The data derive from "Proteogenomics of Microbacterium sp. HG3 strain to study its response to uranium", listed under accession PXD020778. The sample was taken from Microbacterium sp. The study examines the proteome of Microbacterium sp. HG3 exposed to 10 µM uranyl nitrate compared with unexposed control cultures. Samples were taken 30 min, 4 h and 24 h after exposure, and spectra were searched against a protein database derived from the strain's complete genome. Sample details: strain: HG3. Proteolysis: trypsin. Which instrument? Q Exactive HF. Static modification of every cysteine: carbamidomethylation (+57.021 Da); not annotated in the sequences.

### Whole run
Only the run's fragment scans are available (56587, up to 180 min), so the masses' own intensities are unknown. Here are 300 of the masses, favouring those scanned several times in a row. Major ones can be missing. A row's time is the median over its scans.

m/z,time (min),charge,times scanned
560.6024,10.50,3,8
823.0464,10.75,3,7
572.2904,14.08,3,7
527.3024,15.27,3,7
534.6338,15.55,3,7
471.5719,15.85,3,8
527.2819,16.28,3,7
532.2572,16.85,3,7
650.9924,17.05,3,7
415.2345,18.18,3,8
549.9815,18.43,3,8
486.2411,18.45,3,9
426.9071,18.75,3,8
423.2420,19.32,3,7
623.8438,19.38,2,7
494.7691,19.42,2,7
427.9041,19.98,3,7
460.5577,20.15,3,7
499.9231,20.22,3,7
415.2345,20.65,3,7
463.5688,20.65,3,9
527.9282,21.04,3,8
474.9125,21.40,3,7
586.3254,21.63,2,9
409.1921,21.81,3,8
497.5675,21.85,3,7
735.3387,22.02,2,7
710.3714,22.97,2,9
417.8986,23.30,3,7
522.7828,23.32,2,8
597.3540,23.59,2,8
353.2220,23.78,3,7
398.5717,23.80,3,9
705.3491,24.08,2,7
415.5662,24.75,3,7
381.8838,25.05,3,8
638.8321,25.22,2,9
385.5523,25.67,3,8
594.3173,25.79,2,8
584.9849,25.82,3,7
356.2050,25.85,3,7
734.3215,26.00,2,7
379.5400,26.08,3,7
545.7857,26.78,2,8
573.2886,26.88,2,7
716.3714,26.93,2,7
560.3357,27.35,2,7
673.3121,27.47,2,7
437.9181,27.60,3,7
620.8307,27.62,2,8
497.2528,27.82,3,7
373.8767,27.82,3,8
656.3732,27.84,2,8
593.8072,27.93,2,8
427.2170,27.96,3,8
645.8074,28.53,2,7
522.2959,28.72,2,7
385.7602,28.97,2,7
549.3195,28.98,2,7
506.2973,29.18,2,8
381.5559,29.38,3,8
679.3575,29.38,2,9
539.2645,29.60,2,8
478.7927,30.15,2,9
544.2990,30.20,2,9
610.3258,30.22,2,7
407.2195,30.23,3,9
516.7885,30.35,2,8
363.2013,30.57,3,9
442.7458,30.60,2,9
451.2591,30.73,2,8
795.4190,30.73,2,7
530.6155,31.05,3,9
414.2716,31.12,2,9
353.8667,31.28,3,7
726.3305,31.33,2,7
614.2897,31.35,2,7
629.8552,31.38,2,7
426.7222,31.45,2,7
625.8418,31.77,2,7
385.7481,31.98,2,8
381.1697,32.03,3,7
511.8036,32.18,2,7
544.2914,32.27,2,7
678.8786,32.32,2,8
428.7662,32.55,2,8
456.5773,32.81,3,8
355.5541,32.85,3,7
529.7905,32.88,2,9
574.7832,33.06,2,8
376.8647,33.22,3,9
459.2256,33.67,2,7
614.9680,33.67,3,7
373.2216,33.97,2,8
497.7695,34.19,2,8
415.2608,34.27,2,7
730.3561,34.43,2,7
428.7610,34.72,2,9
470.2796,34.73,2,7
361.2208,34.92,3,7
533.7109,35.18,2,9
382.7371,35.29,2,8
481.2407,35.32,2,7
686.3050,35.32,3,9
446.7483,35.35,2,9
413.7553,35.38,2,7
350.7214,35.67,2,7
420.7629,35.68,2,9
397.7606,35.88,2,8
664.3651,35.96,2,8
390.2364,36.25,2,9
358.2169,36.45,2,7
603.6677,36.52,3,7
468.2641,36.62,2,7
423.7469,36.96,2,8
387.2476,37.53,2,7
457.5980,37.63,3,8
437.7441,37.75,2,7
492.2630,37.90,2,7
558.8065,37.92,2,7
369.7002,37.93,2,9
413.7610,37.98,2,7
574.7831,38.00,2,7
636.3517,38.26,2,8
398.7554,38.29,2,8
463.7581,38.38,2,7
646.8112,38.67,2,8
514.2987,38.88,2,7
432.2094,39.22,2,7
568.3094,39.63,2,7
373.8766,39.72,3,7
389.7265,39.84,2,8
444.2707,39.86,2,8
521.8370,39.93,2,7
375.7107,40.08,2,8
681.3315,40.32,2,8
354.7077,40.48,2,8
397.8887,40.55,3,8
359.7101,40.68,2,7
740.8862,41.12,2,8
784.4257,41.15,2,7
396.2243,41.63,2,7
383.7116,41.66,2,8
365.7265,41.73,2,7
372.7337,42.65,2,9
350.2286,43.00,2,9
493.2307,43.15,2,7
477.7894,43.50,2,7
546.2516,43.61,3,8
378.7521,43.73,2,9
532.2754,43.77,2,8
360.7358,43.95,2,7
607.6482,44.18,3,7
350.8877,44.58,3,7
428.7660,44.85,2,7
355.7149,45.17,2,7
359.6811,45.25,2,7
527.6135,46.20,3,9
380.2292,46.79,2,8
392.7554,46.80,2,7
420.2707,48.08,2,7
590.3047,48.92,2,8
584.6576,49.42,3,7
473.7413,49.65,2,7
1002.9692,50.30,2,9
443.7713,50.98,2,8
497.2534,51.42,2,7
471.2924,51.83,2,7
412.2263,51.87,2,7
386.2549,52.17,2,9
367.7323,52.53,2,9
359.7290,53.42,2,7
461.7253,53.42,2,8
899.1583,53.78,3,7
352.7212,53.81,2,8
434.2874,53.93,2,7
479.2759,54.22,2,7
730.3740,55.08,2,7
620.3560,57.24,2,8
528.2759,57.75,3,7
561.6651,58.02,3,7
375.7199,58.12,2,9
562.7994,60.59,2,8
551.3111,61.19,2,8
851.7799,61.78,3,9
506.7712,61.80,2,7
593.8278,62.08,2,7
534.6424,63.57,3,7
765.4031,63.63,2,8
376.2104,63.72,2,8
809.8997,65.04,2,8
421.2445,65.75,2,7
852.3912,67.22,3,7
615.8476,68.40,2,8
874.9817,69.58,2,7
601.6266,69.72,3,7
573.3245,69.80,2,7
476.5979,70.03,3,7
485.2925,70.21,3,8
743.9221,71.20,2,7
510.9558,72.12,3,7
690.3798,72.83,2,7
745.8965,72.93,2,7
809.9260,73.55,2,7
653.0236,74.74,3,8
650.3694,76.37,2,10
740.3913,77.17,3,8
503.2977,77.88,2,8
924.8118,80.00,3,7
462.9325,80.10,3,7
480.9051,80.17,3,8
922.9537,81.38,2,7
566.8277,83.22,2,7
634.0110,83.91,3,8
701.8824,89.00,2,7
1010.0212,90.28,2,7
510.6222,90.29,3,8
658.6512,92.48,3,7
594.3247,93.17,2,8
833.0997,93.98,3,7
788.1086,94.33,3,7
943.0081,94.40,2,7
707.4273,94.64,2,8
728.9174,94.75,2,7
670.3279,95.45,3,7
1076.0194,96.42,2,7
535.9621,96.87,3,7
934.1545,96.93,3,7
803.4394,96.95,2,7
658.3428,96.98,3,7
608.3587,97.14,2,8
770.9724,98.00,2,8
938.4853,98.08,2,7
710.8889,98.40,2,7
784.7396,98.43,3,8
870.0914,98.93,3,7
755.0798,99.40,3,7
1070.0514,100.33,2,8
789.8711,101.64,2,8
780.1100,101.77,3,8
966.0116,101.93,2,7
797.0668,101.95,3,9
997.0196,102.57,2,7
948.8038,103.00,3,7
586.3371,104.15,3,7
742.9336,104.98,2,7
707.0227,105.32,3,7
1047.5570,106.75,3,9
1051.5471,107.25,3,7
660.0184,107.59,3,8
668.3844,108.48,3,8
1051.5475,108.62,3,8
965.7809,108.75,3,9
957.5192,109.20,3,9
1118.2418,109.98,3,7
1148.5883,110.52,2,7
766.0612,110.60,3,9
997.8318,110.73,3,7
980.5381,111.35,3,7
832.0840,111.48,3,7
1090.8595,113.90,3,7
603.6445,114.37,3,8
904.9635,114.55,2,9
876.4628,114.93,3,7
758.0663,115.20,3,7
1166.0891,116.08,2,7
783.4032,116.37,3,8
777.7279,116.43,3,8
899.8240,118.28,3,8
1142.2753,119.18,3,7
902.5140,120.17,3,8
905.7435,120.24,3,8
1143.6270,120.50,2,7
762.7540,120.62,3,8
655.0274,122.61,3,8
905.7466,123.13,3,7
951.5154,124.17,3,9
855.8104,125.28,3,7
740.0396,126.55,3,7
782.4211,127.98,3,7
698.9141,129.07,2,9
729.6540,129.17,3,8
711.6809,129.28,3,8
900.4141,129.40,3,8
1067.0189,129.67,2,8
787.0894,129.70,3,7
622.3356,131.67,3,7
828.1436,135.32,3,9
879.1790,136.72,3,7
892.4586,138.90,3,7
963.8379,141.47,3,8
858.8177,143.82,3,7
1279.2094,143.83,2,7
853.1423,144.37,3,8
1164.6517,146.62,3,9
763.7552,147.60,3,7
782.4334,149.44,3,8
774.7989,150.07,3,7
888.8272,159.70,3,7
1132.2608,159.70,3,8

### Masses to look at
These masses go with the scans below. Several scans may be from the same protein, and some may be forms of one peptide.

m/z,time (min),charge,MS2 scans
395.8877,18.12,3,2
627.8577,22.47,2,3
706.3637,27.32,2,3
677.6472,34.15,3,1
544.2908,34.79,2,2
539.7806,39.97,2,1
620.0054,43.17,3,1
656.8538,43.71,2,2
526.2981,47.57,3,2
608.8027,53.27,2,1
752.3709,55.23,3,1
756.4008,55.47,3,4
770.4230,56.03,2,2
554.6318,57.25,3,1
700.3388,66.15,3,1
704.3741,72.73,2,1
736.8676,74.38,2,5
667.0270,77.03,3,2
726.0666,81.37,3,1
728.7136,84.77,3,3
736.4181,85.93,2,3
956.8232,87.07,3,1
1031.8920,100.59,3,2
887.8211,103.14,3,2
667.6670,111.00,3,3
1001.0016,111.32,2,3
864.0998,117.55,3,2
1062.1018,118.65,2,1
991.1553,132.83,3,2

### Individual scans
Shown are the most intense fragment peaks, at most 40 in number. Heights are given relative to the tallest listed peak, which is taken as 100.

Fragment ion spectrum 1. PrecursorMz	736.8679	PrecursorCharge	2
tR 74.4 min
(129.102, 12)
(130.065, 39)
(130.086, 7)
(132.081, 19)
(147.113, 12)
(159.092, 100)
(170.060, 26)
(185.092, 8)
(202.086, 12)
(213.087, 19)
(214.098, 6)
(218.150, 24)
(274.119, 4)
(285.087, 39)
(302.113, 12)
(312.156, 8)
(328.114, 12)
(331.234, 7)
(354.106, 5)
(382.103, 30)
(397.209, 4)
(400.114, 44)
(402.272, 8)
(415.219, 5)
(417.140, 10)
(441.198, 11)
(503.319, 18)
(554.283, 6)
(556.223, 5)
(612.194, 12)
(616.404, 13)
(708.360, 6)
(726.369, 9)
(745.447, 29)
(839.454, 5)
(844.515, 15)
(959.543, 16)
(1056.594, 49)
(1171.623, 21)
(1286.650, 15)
Fragment assignments: y1-H2O (129.102), y1-NH3 (130.086), y1 (147.113), W immonium (159.092), int. DP-CO (185.092), int. DP (213.087), y2 (218.150), a2 (274.119), b2 (302.113), int. PDV (312.156), int. DDP (328.114), y3 (331.234), y4 (402.272), int. EITA (415.219), b3 (417.140), int. PDVE (441.198), y5 (503.319), int. PDVEI (554.283), y6 (616.404), y7 (745.447), y8 (844.515), y9 (959.543), y10 (1056.594), y11 (1171.623), y12 (1286.650)
Ranked matches: {"WDDPDVEITAIAK": "very high, 99%"}

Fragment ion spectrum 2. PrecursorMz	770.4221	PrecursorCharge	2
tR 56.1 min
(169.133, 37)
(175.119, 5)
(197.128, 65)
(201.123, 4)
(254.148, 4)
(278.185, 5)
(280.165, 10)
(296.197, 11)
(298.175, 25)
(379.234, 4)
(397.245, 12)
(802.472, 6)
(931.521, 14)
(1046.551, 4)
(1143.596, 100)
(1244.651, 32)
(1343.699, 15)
Fragment assignments: a2 (169.133), y1 (175.119), b2 (197.128), int. VT (201.123), b3-H2O (278.185), b3 (296.197), b4-H2O (379.234), b4 (397.245), y11 (1143.596), y12 (1244.651), y13 (1343.699)
Ranked matches: {"PVVTERSPSAGGVQR": "low, 60%"}

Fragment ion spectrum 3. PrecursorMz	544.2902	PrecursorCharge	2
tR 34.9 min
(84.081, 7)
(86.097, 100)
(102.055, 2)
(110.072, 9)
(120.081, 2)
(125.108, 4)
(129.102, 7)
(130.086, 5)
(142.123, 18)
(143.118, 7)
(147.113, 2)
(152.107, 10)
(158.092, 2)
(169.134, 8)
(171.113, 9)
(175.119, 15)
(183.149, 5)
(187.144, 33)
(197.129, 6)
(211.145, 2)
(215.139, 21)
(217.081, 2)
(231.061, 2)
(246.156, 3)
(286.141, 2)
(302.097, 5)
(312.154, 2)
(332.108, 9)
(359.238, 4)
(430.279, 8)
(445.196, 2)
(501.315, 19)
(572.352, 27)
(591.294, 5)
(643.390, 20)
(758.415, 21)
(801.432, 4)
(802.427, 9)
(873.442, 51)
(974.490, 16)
Fragment assignments: L/I immonium (86.097), y1-NH3 (158.092), y1 (175.119), a2 (187.144), b2-H2O (197.129), b2 (215.139), int. TD (217.081), int. DD (231.061), y2 (246.156), int. DDA (302.097), b3-H2O (312.154), int. TDD (332.108), y3 (359.238), y4 (430.279), b4 (445.196), y5 (501.315), y6 (572.352), y7 (643.390), y8 (758.415), y9 (873.442), y10 (974.490)
Ranked matches: {"LTDDAAAALAR": "very high, 99%"}

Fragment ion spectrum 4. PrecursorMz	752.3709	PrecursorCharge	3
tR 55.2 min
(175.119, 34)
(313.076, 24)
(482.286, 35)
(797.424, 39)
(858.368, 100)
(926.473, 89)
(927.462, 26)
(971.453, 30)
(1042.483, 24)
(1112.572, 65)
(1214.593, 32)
Fragment assignments: y1 (175.119), y4 (482.286), y7 (797.424), b8 (858.368), y8 (926.473), b9 (971.453), b10 (1042.483), y10 (1112.572)
Ranked matches: {"RSQDQAGDLATSVEESVHGIR": "high, 90%"}
Protein: ABC transporter ATP-binding protein/permease (NMQ05_05535, A0ACD4B985, Microbacterium maritypicum)

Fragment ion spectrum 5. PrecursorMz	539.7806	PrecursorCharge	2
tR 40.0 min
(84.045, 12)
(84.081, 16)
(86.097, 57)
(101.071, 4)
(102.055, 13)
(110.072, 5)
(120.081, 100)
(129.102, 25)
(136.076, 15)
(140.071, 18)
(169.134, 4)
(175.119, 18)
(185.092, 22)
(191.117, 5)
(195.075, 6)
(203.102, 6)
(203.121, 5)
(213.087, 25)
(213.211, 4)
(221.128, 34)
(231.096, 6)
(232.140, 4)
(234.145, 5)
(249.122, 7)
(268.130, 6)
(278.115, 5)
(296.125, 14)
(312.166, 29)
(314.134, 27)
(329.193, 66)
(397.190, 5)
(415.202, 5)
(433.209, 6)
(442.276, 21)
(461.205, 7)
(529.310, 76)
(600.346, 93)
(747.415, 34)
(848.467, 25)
Fragment assignments: E-H2O immonium (84.045), L/I immonium (86.097), a1 (102.055), F immonium (120.081), y1 (175.119), a2 (203.102), b2-H2O (213.087), int. TF-CO (221.128), b2 (231.096), y2 (232.140), int. TF (249.122), y3-NH3 (312.166), b3-H2O (314.134), y3 (329.193), y4 (442.276), b4-H2O (461.205), y5 (529.310), y6 (600.346), y7 (747.415), y8 (848.467)
Ranked matches: {"ETTFASIPGR": "very high, 99%"}

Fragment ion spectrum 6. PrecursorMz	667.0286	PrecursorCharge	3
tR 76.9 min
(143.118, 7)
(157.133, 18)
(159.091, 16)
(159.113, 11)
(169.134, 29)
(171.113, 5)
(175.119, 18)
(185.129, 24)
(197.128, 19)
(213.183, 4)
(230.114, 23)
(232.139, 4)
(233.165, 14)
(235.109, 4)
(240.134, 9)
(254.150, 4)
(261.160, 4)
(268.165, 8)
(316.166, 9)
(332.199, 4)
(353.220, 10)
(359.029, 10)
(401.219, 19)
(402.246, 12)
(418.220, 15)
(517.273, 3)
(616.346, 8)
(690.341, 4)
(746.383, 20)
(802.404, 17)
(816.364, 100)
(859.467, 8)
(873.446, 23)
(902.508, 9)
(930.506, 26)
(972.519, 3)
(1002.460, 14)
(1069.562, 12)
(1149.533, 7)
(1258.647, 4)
Fragment assignments: y1 (175.119), y2 (232.139), int. APV (268.165), y4 (402.246), y5 (517.273), y6 (616.346), b6 (746.383), y8 (802.404), b7 (859.467), y9 (873.446), a8 (902.508), b8 (930.506), y10 (972.519), y11 (1069.562)
Ranked matches: {"RFLAEELAPVAGEVDAVGR": "very high, 99%"}
Another precursor seems to contribute: ALFSVPEGDGWR (2+, m/z 667.33): b2 (185.129), b3 (332.199), y3 (418.220), y7 (816.364), y9 (1002.460), y10 (1149.533)

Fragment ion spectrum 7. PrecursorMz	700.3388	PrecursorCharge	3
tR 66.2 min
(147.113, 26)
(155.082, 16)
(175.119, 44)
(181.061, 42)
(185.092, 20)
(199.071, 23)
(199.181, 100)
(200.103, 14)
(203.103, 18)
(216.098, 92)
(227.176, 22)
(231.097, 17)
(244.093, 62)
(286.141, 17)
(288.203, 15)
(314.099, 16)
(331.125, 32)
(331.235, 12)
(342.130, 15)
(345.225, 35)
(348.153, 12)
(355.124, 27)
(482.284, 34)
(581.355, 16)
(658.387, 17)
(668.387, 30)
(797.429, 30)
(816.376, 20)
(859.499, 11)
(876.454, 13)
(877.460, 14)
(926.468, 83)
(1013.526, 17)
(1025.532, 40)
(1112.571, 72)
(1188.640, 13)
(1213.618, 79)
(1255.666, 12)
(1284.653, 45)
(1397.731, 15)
Compared with scan 4, the neutral mass is about 156.10 Da lighter. Recurring here: that scan's y1, y4, y7, y8 and y10.
Fragment assignments: y1 (175.119), b2-NH3 (199.071), int. QA (200.103), b2 (216.098), int. QD (244.093), int. GDL (286.141), y2 (288.203), b3-NH3 (314.099), b3 (331.125), y3 (345.225), y4 (482.284), y5 (581.355), y6 (668.387), y7 (797.429), y8 (926.468), y9 (1025.532), y10 (1112.571), y11 (1213.618), y12 (1284.653), y13 (1397.731)
Ranked matches: {"SQDQAGDLATSVEESVHGIR": "very high, 99%"}
Protein: ABC transporter ATP-binding protein/permease (NMQ05_05535, A0ACD4B985, Microbacterium maritypicum)

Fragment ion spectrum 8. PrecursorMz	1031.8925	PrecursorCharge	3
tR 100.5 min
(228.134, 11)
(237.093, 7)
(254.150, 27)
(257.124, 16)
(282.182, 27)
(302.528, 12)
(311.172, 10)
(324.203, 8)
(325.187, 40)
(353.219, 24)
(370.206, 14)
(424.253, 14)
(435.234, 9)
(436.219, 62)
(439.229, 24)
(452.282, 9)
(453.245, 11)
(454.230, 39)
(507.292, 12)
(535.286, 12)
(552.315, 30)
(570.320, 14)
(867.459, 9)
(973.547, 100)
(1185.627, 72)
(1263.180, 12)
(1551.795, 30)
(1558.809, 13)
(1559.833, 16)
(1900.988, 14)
Fragment assignments: b3 (257.124), int. PAL (282.182), int. PALA (353.219), b4 (370.206), b5-H2O (453.245), b5-NH3 (454.230), b6-H2O (552.315), b6 (570.320), y9 (973.547), y11 (1185.627), y15 (1558.809), y18 (1900.988)
Ranked matches: {"QAGLTVPALAVTAENVSASKPDPEGFLLAAR": "low, 60%"}

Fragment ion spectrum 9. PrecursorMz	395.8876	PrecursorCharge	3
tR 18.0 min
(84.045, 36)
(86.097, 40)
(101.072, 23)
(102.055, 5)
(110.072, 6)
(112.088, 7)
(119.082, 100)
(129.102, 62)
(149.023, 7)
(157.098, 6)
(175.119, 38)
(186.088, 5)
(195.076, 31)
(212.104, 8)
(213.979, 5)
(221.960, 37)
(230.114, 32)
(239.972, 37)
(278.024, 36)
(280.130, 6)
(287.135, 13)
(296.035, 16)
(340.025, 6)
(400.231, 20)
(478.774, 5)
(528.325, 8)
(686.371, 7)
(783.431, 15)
Fragment assignments: Q-NH3 immonium (84.045), Q immonium (101.072), R-NH3 immonium (112.088), y1 (175.119), b2-H2O (212.104), b2 (230.114), b3 (287.135), y4 (400.231), y9++ (478.774), y6-NH3 (686.371), y7-NH3 (783.431)
Ranked matches: {"TQGVPFRPGAR": "high, 90%"}
Protein: HAD family phosphatase (PWF71_08460, A0AAJ5VEB1, Microbacterium maritypicum)

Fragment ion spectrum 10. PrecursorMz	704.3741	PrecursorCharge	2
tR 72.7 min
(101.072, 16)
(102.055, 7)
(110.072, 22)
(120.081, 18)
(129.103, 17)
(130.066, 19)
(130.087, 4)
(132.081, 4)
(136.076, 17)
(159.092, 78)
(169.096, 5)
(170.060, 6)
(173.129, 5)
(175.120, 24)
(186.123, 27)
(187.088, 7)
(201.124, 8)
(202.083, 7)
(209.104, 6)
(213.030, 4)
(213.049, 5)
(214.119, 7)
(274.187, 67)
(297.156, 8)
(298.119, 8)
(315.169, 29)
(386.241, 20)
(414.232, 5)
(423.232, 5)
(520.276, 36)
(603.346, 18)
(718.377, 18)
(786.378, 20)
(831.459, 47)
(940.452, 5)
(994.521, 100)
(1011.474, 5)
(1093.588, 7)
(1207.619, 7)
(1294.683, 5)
Fragment assignments: Y immonium (136.076), a2 (173.129), y1 (175.120), int. NV-CO (186.123), b2 (201.124), int. SN (202.083), int. NV (214.119), y2 (274.187), b3-H2O (297.156), b3 (315.169), a4 (386.241), b4 (414.232), y5 (603.346), y6 (718.377), y7 (831.459), y8 (994.521), y9 (1093.588), y10 (1207.619)
Ranked matches: {"LSNVYLDTLDVR": "high, 90%"}
Protein: Glycerol operon regulatory protein (F6W70_14700, A0AAD3X1L5, Microbacterium maritypicum)

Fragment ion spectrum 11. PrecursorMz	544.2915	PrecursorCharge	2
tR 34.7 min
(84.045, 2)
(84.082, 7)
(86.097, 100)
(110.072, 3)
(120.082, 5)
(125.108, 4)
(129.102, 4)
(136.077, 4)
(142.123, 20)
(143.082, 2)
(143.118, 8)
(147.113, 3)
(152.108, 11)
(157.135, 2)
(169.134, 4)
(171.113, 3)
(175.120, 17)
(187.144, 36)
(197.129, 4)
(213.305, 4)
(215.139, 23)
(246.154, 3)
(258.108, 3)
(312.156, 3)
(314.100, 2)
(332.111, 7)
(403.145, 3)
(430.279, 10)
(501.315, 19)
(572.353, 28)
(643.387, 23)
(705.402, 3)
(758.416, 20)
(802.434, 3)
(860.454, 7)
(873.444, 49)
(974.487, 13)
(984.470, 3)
The same precursor as scan 3 and at about the same time. The peaks in common include that scan's y2, y4, y5, y6, y7, y8, y9 and y10.
Fragment assignments: L/I immonium (86.097), int. AA (143.082), y1 (175.120), a2 (187.144), b2-H2O (197.129), b2 (215.139), y2 (246.154), int. DAA (258.108), b3-H2O (312.156), int. TDD-H2O (314.100), int. TDD (332.111), int. TDDA (403.145), y4 (430.279), y5 (501.315), y6 (572.353), y7 (643.387), y8 (758.416), y9 (873.444), y10 (974.487)
Ranked matches: {"LTDDAAAALAR": "very high, 99%"}

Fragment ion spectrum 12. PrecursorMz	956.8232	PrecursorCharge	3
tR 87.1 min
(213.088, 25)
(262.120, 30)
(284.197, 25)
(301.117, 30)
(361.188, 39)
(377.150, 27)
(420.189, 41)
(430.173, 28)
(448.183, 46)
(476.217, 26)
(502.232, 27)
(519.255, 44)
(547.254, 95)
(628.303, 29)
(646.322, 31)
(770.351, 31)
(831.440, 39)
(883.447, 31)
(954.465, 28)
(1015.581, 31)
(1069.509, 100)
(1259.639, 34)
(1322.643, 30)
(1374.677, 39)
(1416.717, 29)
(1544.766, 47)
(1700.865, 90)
Fragment assignments: int. GGF (262.120), b4 (301.117), int. GGFV (361.188), int. DGGF (377.150), a5 (420.189), b5-H2O (430.173), b5 (448.183), a6 (519.255), b6 (547.254), b7-H2O (628.303), b7 (646.322), y6 (831.440), b10-H2O (883.447), y8 (1015.581), y10 (1259.639), y11 (1374.677), y13 (1544.766), y15 (1700.865)
Ranked matches: {"ADGGFVVPTGPGLGVAVDEDAIKEYVRH": "high, 90%"}

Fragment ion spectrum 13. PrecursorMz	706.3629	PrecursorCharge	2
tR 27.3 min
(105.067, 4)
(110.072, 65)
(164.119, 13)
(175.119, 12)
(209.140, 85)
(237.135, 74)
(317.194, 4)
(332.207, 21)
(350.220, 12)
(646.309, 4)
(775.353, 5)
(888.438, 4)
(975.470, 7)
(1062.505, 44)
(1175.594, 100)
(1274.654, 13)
Fragment assignments: H immonium (110.072), y1 (175.119), a2 (209.140), b2 (237.135), y3 (317.194), b3-H2O (332.207), b3 (350.220), y6 (646.309), y7 (775.353), y8 (888.438), y9 (975.470), y10 (1062.505), y11 (1175.594), y12 (1274.654)
Ranked matches: {"HVISSLEAEEAAR": "very high, 99%"}
Protein: ABC transporter ATP-binding protein/permease (NMQ05_05535, A0ACD4B985, Microbacterium maritypicum)

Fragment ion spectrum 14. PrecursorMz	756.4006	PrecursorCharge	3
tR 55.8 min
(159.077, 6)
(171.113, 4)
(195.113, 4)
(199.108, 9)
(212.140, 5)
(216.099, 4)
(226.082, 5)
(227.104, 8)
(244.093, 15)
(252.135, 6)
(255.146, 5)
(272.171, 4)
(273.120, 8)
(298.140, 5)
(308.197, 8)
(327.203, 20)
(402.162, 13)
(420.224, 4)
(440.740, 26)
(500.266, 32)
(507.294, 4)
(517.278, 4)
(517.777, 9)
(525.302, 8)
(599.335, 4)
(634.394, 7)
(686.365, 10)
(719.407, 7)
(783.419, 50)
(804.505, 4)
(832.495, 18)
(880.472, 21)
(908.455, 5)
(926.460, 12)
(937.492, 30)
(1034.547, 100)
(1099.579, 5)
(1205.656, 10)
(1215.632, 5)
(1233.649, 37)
Fragment assignments: b2 (159.077), int. PT-CO (171.113), int. PP (195.113), int. PT (199.108), int. NE-CO (216.099), int. NE-H2O (226.082), int. EP (227.104), int. NE (244.093), int. PGP (252.135), y2-NH3 (255.146), y2 (272.171), b3 (273.120), int. PPI (308.197), int. PTK (327.203), b4 (402.162), y8++ (440.740), y4 (500.266), y10++ (517.777), int. PTKPT (525.302), y5 (599.335), y6 (686.365), y7 (783.419), y8 (880.472), b9-H2O (908.455), b9 (926.460), y9 (937.492), y10 (1034.547), a12 (1205.656), b12-H2O (1215.632), b12 (1233.649)
Ranked matches: {"SANEPTKPTPPIPGPPSVPMPR": "very high, 99%"}

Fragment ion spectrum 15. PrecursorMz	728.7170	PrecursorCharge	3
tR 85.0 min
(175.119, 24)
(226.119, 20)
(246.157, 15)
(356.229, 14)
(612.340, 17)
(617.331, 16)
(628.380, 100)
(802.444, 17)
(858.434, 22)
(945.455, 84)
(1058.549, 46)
Fragment assignments: y1 (175.119), y2 (246.157), b7 (612.340), y6 (628.380), y8 (858.434), y10 (1058.549)
Ranked matches: {"AAADAIVVGTGTVLSDDPALTAR": "high, 90%"}

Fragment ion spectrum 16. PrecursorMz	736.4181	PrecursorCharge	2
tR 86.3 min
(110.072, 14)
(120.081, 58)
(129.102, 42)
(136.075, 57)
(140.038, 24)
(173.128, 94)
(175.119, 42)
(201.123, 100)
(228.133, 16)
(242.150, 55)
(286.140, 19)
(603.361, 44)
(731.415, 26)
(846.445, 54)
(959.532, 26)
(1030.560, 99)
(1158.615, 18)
Fragment assignments: F immonium (120.081), a2 (173.128), y1 (175.119), b2 (201.123), int. LQ (242.150), y5 (603.361), y6 (731.415), y7 (846.445), y8 (959.532), y9 (1030.560), y10 (1158.615)
Ranked matches: {"TVLQALDQPALFR": "very high, 99%"}

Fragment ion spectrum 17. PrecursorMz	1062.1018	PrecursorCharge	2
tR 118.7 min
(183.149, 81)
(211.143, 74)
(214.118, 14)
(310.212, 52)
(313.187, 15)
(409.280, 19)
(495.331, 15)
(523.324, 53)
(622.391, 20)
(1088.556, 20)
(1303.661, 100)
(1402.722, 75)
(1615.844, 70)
Fragment assignments: int. PI-CO (183.149), int. PI (211.143), int. VGG (214.118), int. VPI (310.212), int. VGGV (313.187), b4 (409.280), int. PIVGGV (523.324), b7 (622.391), y13 (1303.661), y14 (1402.722), y17 (1615.844)
Ranked matches: {"VVPIVGGVVGSALTAWDVANAK": "high, 90%"}

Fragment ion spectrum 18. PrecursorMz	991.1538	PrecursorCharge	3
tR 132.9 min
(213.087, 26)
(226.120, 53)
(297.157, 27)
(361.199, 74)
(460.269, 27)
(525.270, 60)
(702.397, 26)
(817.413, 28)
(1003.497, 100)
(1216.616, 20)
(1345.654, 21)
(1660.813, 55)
Fragment assignments: int. PD (213.087), int. PQ (226.120), int. APQ (297.157), y2 (361.199), y3 (460.269), int. PQAID (525.270), y5 (702.397), y6 (817.413), y7 (1003.497), y9 (1216.616), y10 (1345.654), y13 (1660.813)
Ranked matches: {"STPDLTTAPQAIDPAFENVWDELVWR": "high, 90%"}

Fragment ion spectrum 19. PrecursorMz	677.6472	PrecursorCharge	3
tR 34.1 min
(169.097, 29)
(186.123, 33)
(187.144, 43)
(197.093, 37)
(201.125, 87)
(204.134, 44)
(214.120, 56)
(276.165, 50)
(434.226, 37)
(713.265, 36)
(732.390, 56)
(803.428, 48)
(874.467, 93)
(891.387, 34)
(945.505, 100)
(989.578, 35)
Fragment assignments: a2 (186.123), b2-NH3 (197.093), y2 (204.134), b2 (214.120), y4 (434.226), y8 (732.390), y9 (803.428), y10 (874.467), y11 (945.505)
Ranked matches: {"VNCAMCHNVAAAGGALTEGK": "high, 90%"}
Protein: Cytochrome bc1 complex cytochrome c subunit (PWF71_06585, A0AAJ5VDQ2, Microbacterium maritypicum)

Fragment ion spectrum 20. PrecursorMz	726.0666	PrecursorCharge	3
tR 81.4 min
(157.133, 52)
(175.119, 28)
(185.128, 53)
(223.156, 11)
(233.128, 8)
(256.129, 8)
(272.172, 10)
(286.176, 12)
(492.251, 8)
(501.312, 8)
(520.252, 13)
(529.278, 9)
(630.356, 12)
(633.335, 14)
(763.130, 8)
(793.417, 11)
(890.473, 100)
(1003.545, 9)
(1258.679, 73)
Fragment assignments: a2 (157.133), y1 (175.119), b2 (185.128), int. PSA (256.129), b3 (286.176), y4 (501.312), int. PDAVH (520.252), y5 (630.356), int. PDAVHI (633.335), y6 (793.417), y7 (890.473), y11 (1258.679)
Ranked matches: {"LATPDAVHIPSALPYELNVR": "high, 90%"}
Protein: LacI family transcriptional regulator (NMQ05_01850, A0ACD4B708, Microbacterium maritypicum)

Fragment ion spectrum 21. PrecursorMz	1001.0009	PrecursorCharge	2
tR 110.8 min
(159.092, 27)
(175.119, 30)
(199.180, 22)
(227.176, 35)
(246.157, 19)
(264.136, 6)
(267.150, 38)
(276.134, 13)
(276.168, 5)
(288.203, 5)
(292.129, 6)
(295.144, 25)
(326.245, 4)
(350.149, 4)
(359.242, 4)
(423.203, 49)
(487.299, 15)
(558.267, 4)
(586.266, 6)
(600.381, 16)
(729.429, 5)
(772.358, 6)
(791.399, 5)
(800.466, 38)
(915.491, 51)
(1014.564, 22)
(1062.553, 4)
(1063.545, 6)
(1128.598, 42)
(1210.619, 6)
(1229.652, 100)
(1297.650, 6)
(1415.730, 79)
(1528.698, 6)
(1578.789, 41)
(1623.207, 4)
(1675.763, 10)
Fragment assignments: W immonium (159.092), y1 (175.119), int. QY-CO (264.136), a2 (267.150), int. FQ (276.134), y2 (288.203), int. QY (292.129), b2 (295.144), int. YW (350.149), y3 (359.242), b3 (423.203), y5 (487.299), b4 (586.266), y6 (600.381), y7 (729.429), y8 (800.466), y9 (915.491), y10 (1014.564), y11 (1128.598), y12 (1229.652), y13 (1415.730), y14 (1578.789)
Ranked matches: {"FFQYWTNVDAELGAALR": "very high, 99%"}

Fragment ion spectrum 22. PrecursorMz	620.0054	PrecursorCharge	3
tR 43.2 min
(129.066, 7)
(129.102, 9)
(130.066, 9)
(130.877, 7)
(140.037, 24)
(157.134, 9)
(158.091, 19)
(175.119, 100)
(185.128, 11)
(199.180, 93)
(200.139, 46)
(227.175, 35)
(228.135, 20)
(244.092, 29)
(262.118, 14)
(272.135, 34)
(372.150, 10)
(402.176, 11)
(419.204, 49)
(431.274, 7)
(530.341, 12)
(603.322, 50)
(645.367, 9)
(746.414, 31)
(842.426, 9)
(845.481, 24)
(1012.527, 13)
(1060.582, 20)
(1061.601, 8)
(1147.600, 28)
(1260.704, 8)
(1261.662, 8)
Fragment assignments: y1-NH3 (158.091), y1 (175.119), a2 (199.180), int. QV-CO (200.139), b2 (227.175), int. QV (228.135), int. DQ (244.092), int. DQQ (372.150), y3 (431.274), y4 (530.341), y5 (645.367), y6 (746.414), y7 (845.481), y9 (1060.582), y10 (1147.600)
Ranked matches: {"LLDQQLSSQVTDVQKR": "very high, 99%"}

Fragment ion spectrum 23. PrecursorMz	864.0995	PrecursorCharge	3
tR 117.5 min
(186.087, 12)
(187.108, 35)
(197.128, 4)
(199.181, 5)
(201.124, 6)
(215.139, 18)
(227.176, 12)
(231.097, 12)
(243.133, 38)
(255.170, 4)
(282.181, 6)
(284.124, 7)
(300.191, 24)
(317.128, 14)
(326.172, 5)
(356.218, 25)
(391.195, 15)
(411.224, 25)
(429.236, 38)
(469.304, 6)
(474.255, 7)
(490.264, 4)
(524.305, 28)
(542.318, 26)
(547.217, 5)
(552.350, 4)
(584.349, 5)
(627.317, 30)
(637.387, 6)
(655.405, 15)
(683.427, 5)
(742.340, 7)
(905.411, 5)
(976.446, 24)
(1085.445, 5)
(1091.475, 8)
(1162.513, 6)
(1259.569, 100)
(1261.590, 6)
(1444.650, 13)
Fragment assignments: none made
Ranked matches: unassigned

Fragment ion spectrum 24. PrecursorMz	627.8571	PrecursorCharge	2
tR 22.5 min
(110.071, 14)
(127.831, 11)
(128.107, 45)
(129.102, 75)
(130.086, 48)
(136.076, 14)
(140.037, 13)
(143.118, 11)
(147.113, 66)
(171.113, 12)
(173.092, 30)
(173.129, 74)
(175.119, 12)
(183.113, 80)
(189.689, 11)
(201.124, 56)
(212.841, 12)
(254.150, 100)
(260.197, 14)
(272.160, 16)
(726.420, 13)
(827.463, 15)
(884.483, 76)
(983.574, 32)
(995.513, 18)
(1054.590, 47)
Fragment assignments: H immonium (110.071), y1-H2O (129.102), y1-NH3 (130.086), int. AV-CO (143.118), y1 (147.113), int. AV (171.113), int. TA (173.092), a2 (173.129), b2-H2O (183.113), b2 (201.124), b3-H2O (254.150), y2 (260.197), b3 (272.160), y6 (726.420), y7 (827.463), y8 (884.483), b10 (995.513), y10 (1054.590)
Ranked matches: {"VTAVGTHSELLK": "very high, 99%"}
Protein: ABC transporter ATP-binding protein/permease (NMQ05_05535, A0ACD4B985, Microbacterium maritypicum)

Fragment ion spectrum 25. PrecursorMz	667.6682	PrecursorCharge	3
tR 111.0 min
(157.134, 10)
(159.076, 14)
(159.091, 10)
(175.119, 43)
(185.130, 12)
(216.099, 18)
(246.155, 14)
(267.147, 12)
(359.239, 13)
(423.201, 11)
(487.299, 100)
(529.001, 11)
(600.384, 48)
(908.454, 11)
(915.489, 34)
The same neutral mass as scan 21, at another charge and at about the same time. The peaks in common include that scan's b3, y1, y3, y5, y6 and y9.
Fragment assignments: int. AL-CO (157.134), W immonium (159.091), y1 (175.119), int. AL (185.130), int. TN (216.099), a2 (267.147), y3 (359.239), b3 (423.201), y5 (487.299), y6 (600.384), y9 (915.489)
Ranked matches: {"FFQYWTNVDAELGAALR": "high, 90%"}

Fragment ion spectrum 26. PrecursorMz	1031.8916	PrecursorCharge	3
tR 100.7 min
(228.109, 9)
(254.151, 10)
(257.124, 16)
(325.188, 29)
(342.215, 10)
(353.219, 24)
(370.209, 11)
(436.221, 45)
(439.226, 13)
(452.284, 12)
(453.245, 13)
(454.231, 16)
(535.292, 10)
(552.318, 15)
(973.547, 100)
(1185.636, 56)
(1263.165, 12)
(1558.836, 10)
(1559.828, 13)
Fragment assignments: b3 (257.124), a4 (342.215), int. PALA (353.219), b4 (370.209), int. PALAV (452.284), b5-H2O (453.245), b5-NH3 (454.231), b6-H2O (552.318), y9 (973.547), y11 (1185.636), y15 (1558.836), y15 isotope (1559.828)
Ranked matches: {"QAGLTVPALAVTAENVSASKPDPEGFLLAAR": "low, 60%"}

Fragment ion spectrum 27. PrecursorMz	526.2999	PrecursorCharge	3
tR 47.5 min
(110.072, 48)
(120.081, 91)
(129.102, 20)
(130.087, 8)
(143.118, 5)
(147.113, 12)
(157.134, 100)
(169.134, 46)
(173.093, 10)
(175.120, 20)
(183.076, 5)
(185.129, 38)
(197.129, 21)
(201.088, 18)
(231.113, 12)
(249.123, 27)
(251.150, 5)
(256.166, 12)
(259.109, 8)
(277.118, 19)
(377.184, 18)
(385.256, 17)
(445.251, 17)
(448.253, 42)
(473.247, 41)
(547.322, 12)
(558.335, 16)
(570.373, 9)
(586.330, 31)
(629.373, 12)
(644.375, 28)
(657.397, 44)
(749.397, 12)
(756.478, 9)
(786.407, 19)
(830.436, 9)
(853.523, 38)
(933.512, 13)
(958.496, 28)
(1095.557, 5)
Fragment assignments: H immonium (110.072), a2 (157.134), y1 (175.120), b2 (185.129), b3 (256.166), y4 (448.253), y5 (547.322), y6 (644.375), y8 (830.436), b10 (933.512), y10 (958.496), y11 (1095.557)
Ranked matches: {"ALAILHGAGEPVSVSR": "very high, 99%"}

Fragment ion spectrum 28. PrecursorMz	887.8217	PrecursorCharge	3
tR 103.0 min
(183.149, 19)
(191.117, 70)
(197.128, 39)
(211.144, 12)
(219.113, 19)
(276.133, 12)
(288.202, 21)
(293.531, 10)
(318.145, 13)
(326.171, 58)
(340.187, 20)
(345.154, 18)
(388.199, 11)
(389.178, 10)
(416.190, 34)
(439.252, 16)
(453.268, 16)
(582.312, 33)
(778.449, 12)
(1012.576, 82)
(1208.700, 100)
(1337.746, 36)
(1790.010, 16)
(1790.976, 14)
Fragment assignments: int. PI-CO (183.149), a2 (191.117), int. PV (197.128), int. PI (211.144), b2 (219.113), b3 (276.133), y2 (288.202), int. PID (326.171), int. PLE (340.187), b4-H2O (345.154), b5-H2O (416.190), int. PIDL (439.252), int. LPLE (453.268), int. PLELE (582.312), y9 (1012.576), y11 (1208.700), y12 (1337.746), y16 (1790.010)
Ranked matches: {"AFGSAPIDLPLELEPVPGAEKLELR": "high, 90%"}

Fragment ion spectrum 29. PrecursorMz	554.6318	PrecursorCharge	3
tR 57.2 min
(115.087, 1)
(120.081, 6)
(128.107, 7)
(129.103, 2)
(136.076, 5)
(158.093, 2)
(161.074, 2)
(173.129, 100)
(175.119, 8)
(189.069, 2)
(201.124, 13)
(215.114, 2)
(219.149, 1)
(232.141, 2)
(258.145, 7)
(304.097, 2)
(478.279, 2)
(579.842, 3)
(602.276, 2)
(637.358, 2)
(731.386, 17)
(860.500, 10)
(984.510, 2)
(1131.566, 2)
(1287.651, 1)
Fragment assignments: F immonium (120.081), y1-NH3 (158.093), int. GM-CO (161.074), a2 (173.129), y1 (175.119), int. GM (189.069), b2 (201.124), y2-NH3 (215.114), y2 (232.141), b3 (258.145), int. GMD (304.097), y4 (478.279), y11++ (579.842), y12++ (637.358), y14++ (731.386), y8 (860.500)
Ranked matches: {"SIGMDAARPSVVFVGR": "very high, 99%"}

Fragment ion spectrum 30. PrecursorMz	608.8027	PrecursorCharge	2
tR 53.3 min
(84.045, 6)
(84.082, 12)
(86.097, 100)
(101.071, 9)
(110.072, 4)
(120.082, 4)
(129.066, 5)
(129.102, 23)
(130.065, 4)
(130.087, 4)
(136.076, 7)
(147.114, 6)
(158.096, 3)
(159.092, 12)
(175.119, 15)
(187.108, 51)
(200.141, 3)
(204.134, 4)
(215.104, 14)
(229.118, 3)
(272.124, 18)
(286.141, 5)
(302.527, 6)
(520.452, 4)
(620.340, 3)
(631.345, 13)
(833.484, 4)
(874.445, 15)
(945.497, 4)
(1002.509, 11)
Fragment assignments: E-H2O immonium (84.045), K-NH3 immonium (84.082), L/I immonium (86.097), int. GA-CO (101.071), int. GA (129.066), y1-H2O (129.102), y1-NH3 (130.087), y1 (147.114), W immonium (159.092), a2 (187.108), y2 (204.134), b2 (215.104), b3 (272.124), y7 (631.345), y9 (874.445), y10 (945.497), y11 (1002.509)
Ranked matches: {"DVGAGWGGEALGK": "very high, 99%"}
Protein: Extracellular solute-binding protein (F6W70_10830, A0AAD3X0B9, Microbacterium maritypicum)

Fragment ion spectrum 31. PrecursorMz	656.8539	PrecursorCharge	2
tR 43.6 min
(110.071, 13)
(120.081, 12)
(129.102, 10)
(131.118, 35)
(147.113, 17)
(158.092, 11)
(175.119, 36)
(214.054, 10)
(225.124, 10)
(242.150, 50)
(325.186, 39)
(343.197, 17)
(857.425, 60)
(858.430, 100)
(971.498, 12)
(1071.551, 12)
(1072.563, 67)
Fragment assignments: H immonium (110.071), F immonium (120.081), y1-NH3 (158.092), y1 (175.119), b2-NH3 (225.124), b2 (242.150), b3-H2O (325.186), b3 (343.197), y7 (857.425), y9 (1071.551)
Ranked matches: {"LQTLPVSFHDR": "high, 90%"}
Protein: ABC transporter ATP-binding protein/permease (NMQ05_05535, A0ACD4B985, Microbacterium maritypicum)

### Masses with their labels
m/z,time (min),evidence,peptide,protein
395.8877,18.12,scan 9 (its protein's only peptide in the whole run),TQGVPFRPGAR,HAD family phosphatase (A0AAJ5VEB1) (rests on one peptide)
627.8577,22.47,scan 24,VTAVGTHSELLK,ABC transporter ATP-binding protein/permease (A0ACD4B985)
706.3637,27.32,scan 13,HVISSLEAEEAAR,ABC transporter ATP-binding protein/permease (A0ACD4B985)
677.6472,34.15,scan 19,VNCAMCHNVAAAGGALTEGK,Cytochrome bc1 complex cytochrome c subunit (A0AAJ5VDQ2)
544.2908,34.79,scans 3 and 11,LTDDAAAALAR,-
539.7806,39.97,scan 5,ETTFASIPGR,-
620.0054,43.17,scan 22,LLDQQLSSQVTDVQKR,-
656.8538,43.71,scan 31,LQTLPVSFHDR,ABC transporter ATP-binding protein/permease (A0ACD4B985)
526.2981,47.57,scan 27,ALAILHGAGEPVSVSR,-
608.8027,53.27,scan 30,DVGAGWGGEALGK,Extracellular solute-binding protein (A0AAD3X0B9)
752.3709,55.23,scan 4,RSQDQAGDLATSVEESVHGIR,ABC transporter ATP-binding protein/permease (A0ACD4B985)
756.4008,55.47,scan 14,SANEPTKPTPPIPGPPSVPMPR,-
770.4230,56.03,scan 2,PVVTERSPSAGGVQR (uncertain),-
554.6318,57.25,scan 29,SIGMDAARPSVVFVGR,-
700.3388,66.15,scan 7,SQDQAGDLATSVEESVHGIR,ABC transporter ATP-binding protein/permease (A0ACD4B985)
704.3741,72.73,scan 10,LSNVYLDTLDVR,Glycerol operon regulatory protein (A0AAD3X1L5)
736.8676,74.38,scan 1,WDDPDVEITAIAK,-
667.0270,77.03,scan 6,RFLAEELAPVAGEVDAVGR,-
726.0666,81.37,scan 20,LATPDAVHIPSALPYELNVR,LacI family transcriptional regulator (A0ACD4B708)
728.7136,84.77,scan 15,AAADAIVVGTGTVLSDDPALTAR,-
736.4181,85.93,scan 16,TVLQALDQPALFR,-
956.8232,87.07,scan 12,ADGGFVVPTGPGLGVAVDEDAIKEYVRH,-
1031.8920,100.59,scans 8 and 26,QAGLTVPALAVTAENVSASKPDPEGFLLAAR (uncertain),-
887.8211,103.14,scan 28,AFGSAPIDLPLELEPVPGAEKLELR,-
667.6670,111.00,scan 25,FFQYWTNVDAELGAALR,-
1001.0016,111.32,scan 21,FFQYWTNVDAELGAALR,-
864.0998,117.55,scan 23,not assigned,-
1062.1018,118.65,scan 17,VVPIVGGVVGSALTAWDVANAK,-
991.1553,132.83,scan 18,STPDLTTAPQAIDPAFENVWDELVWR,-

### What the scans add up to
- Scans 4, 7, 13, 24 and 31: 5 peptides of ABC transporter ATP-binding protein/permease (NMQ05_05535, A0ACD4B985, Microbacterium maritypicum). These scans cover residues 117-127, 204-224, 574-585 and 592-604 of its 643 residues.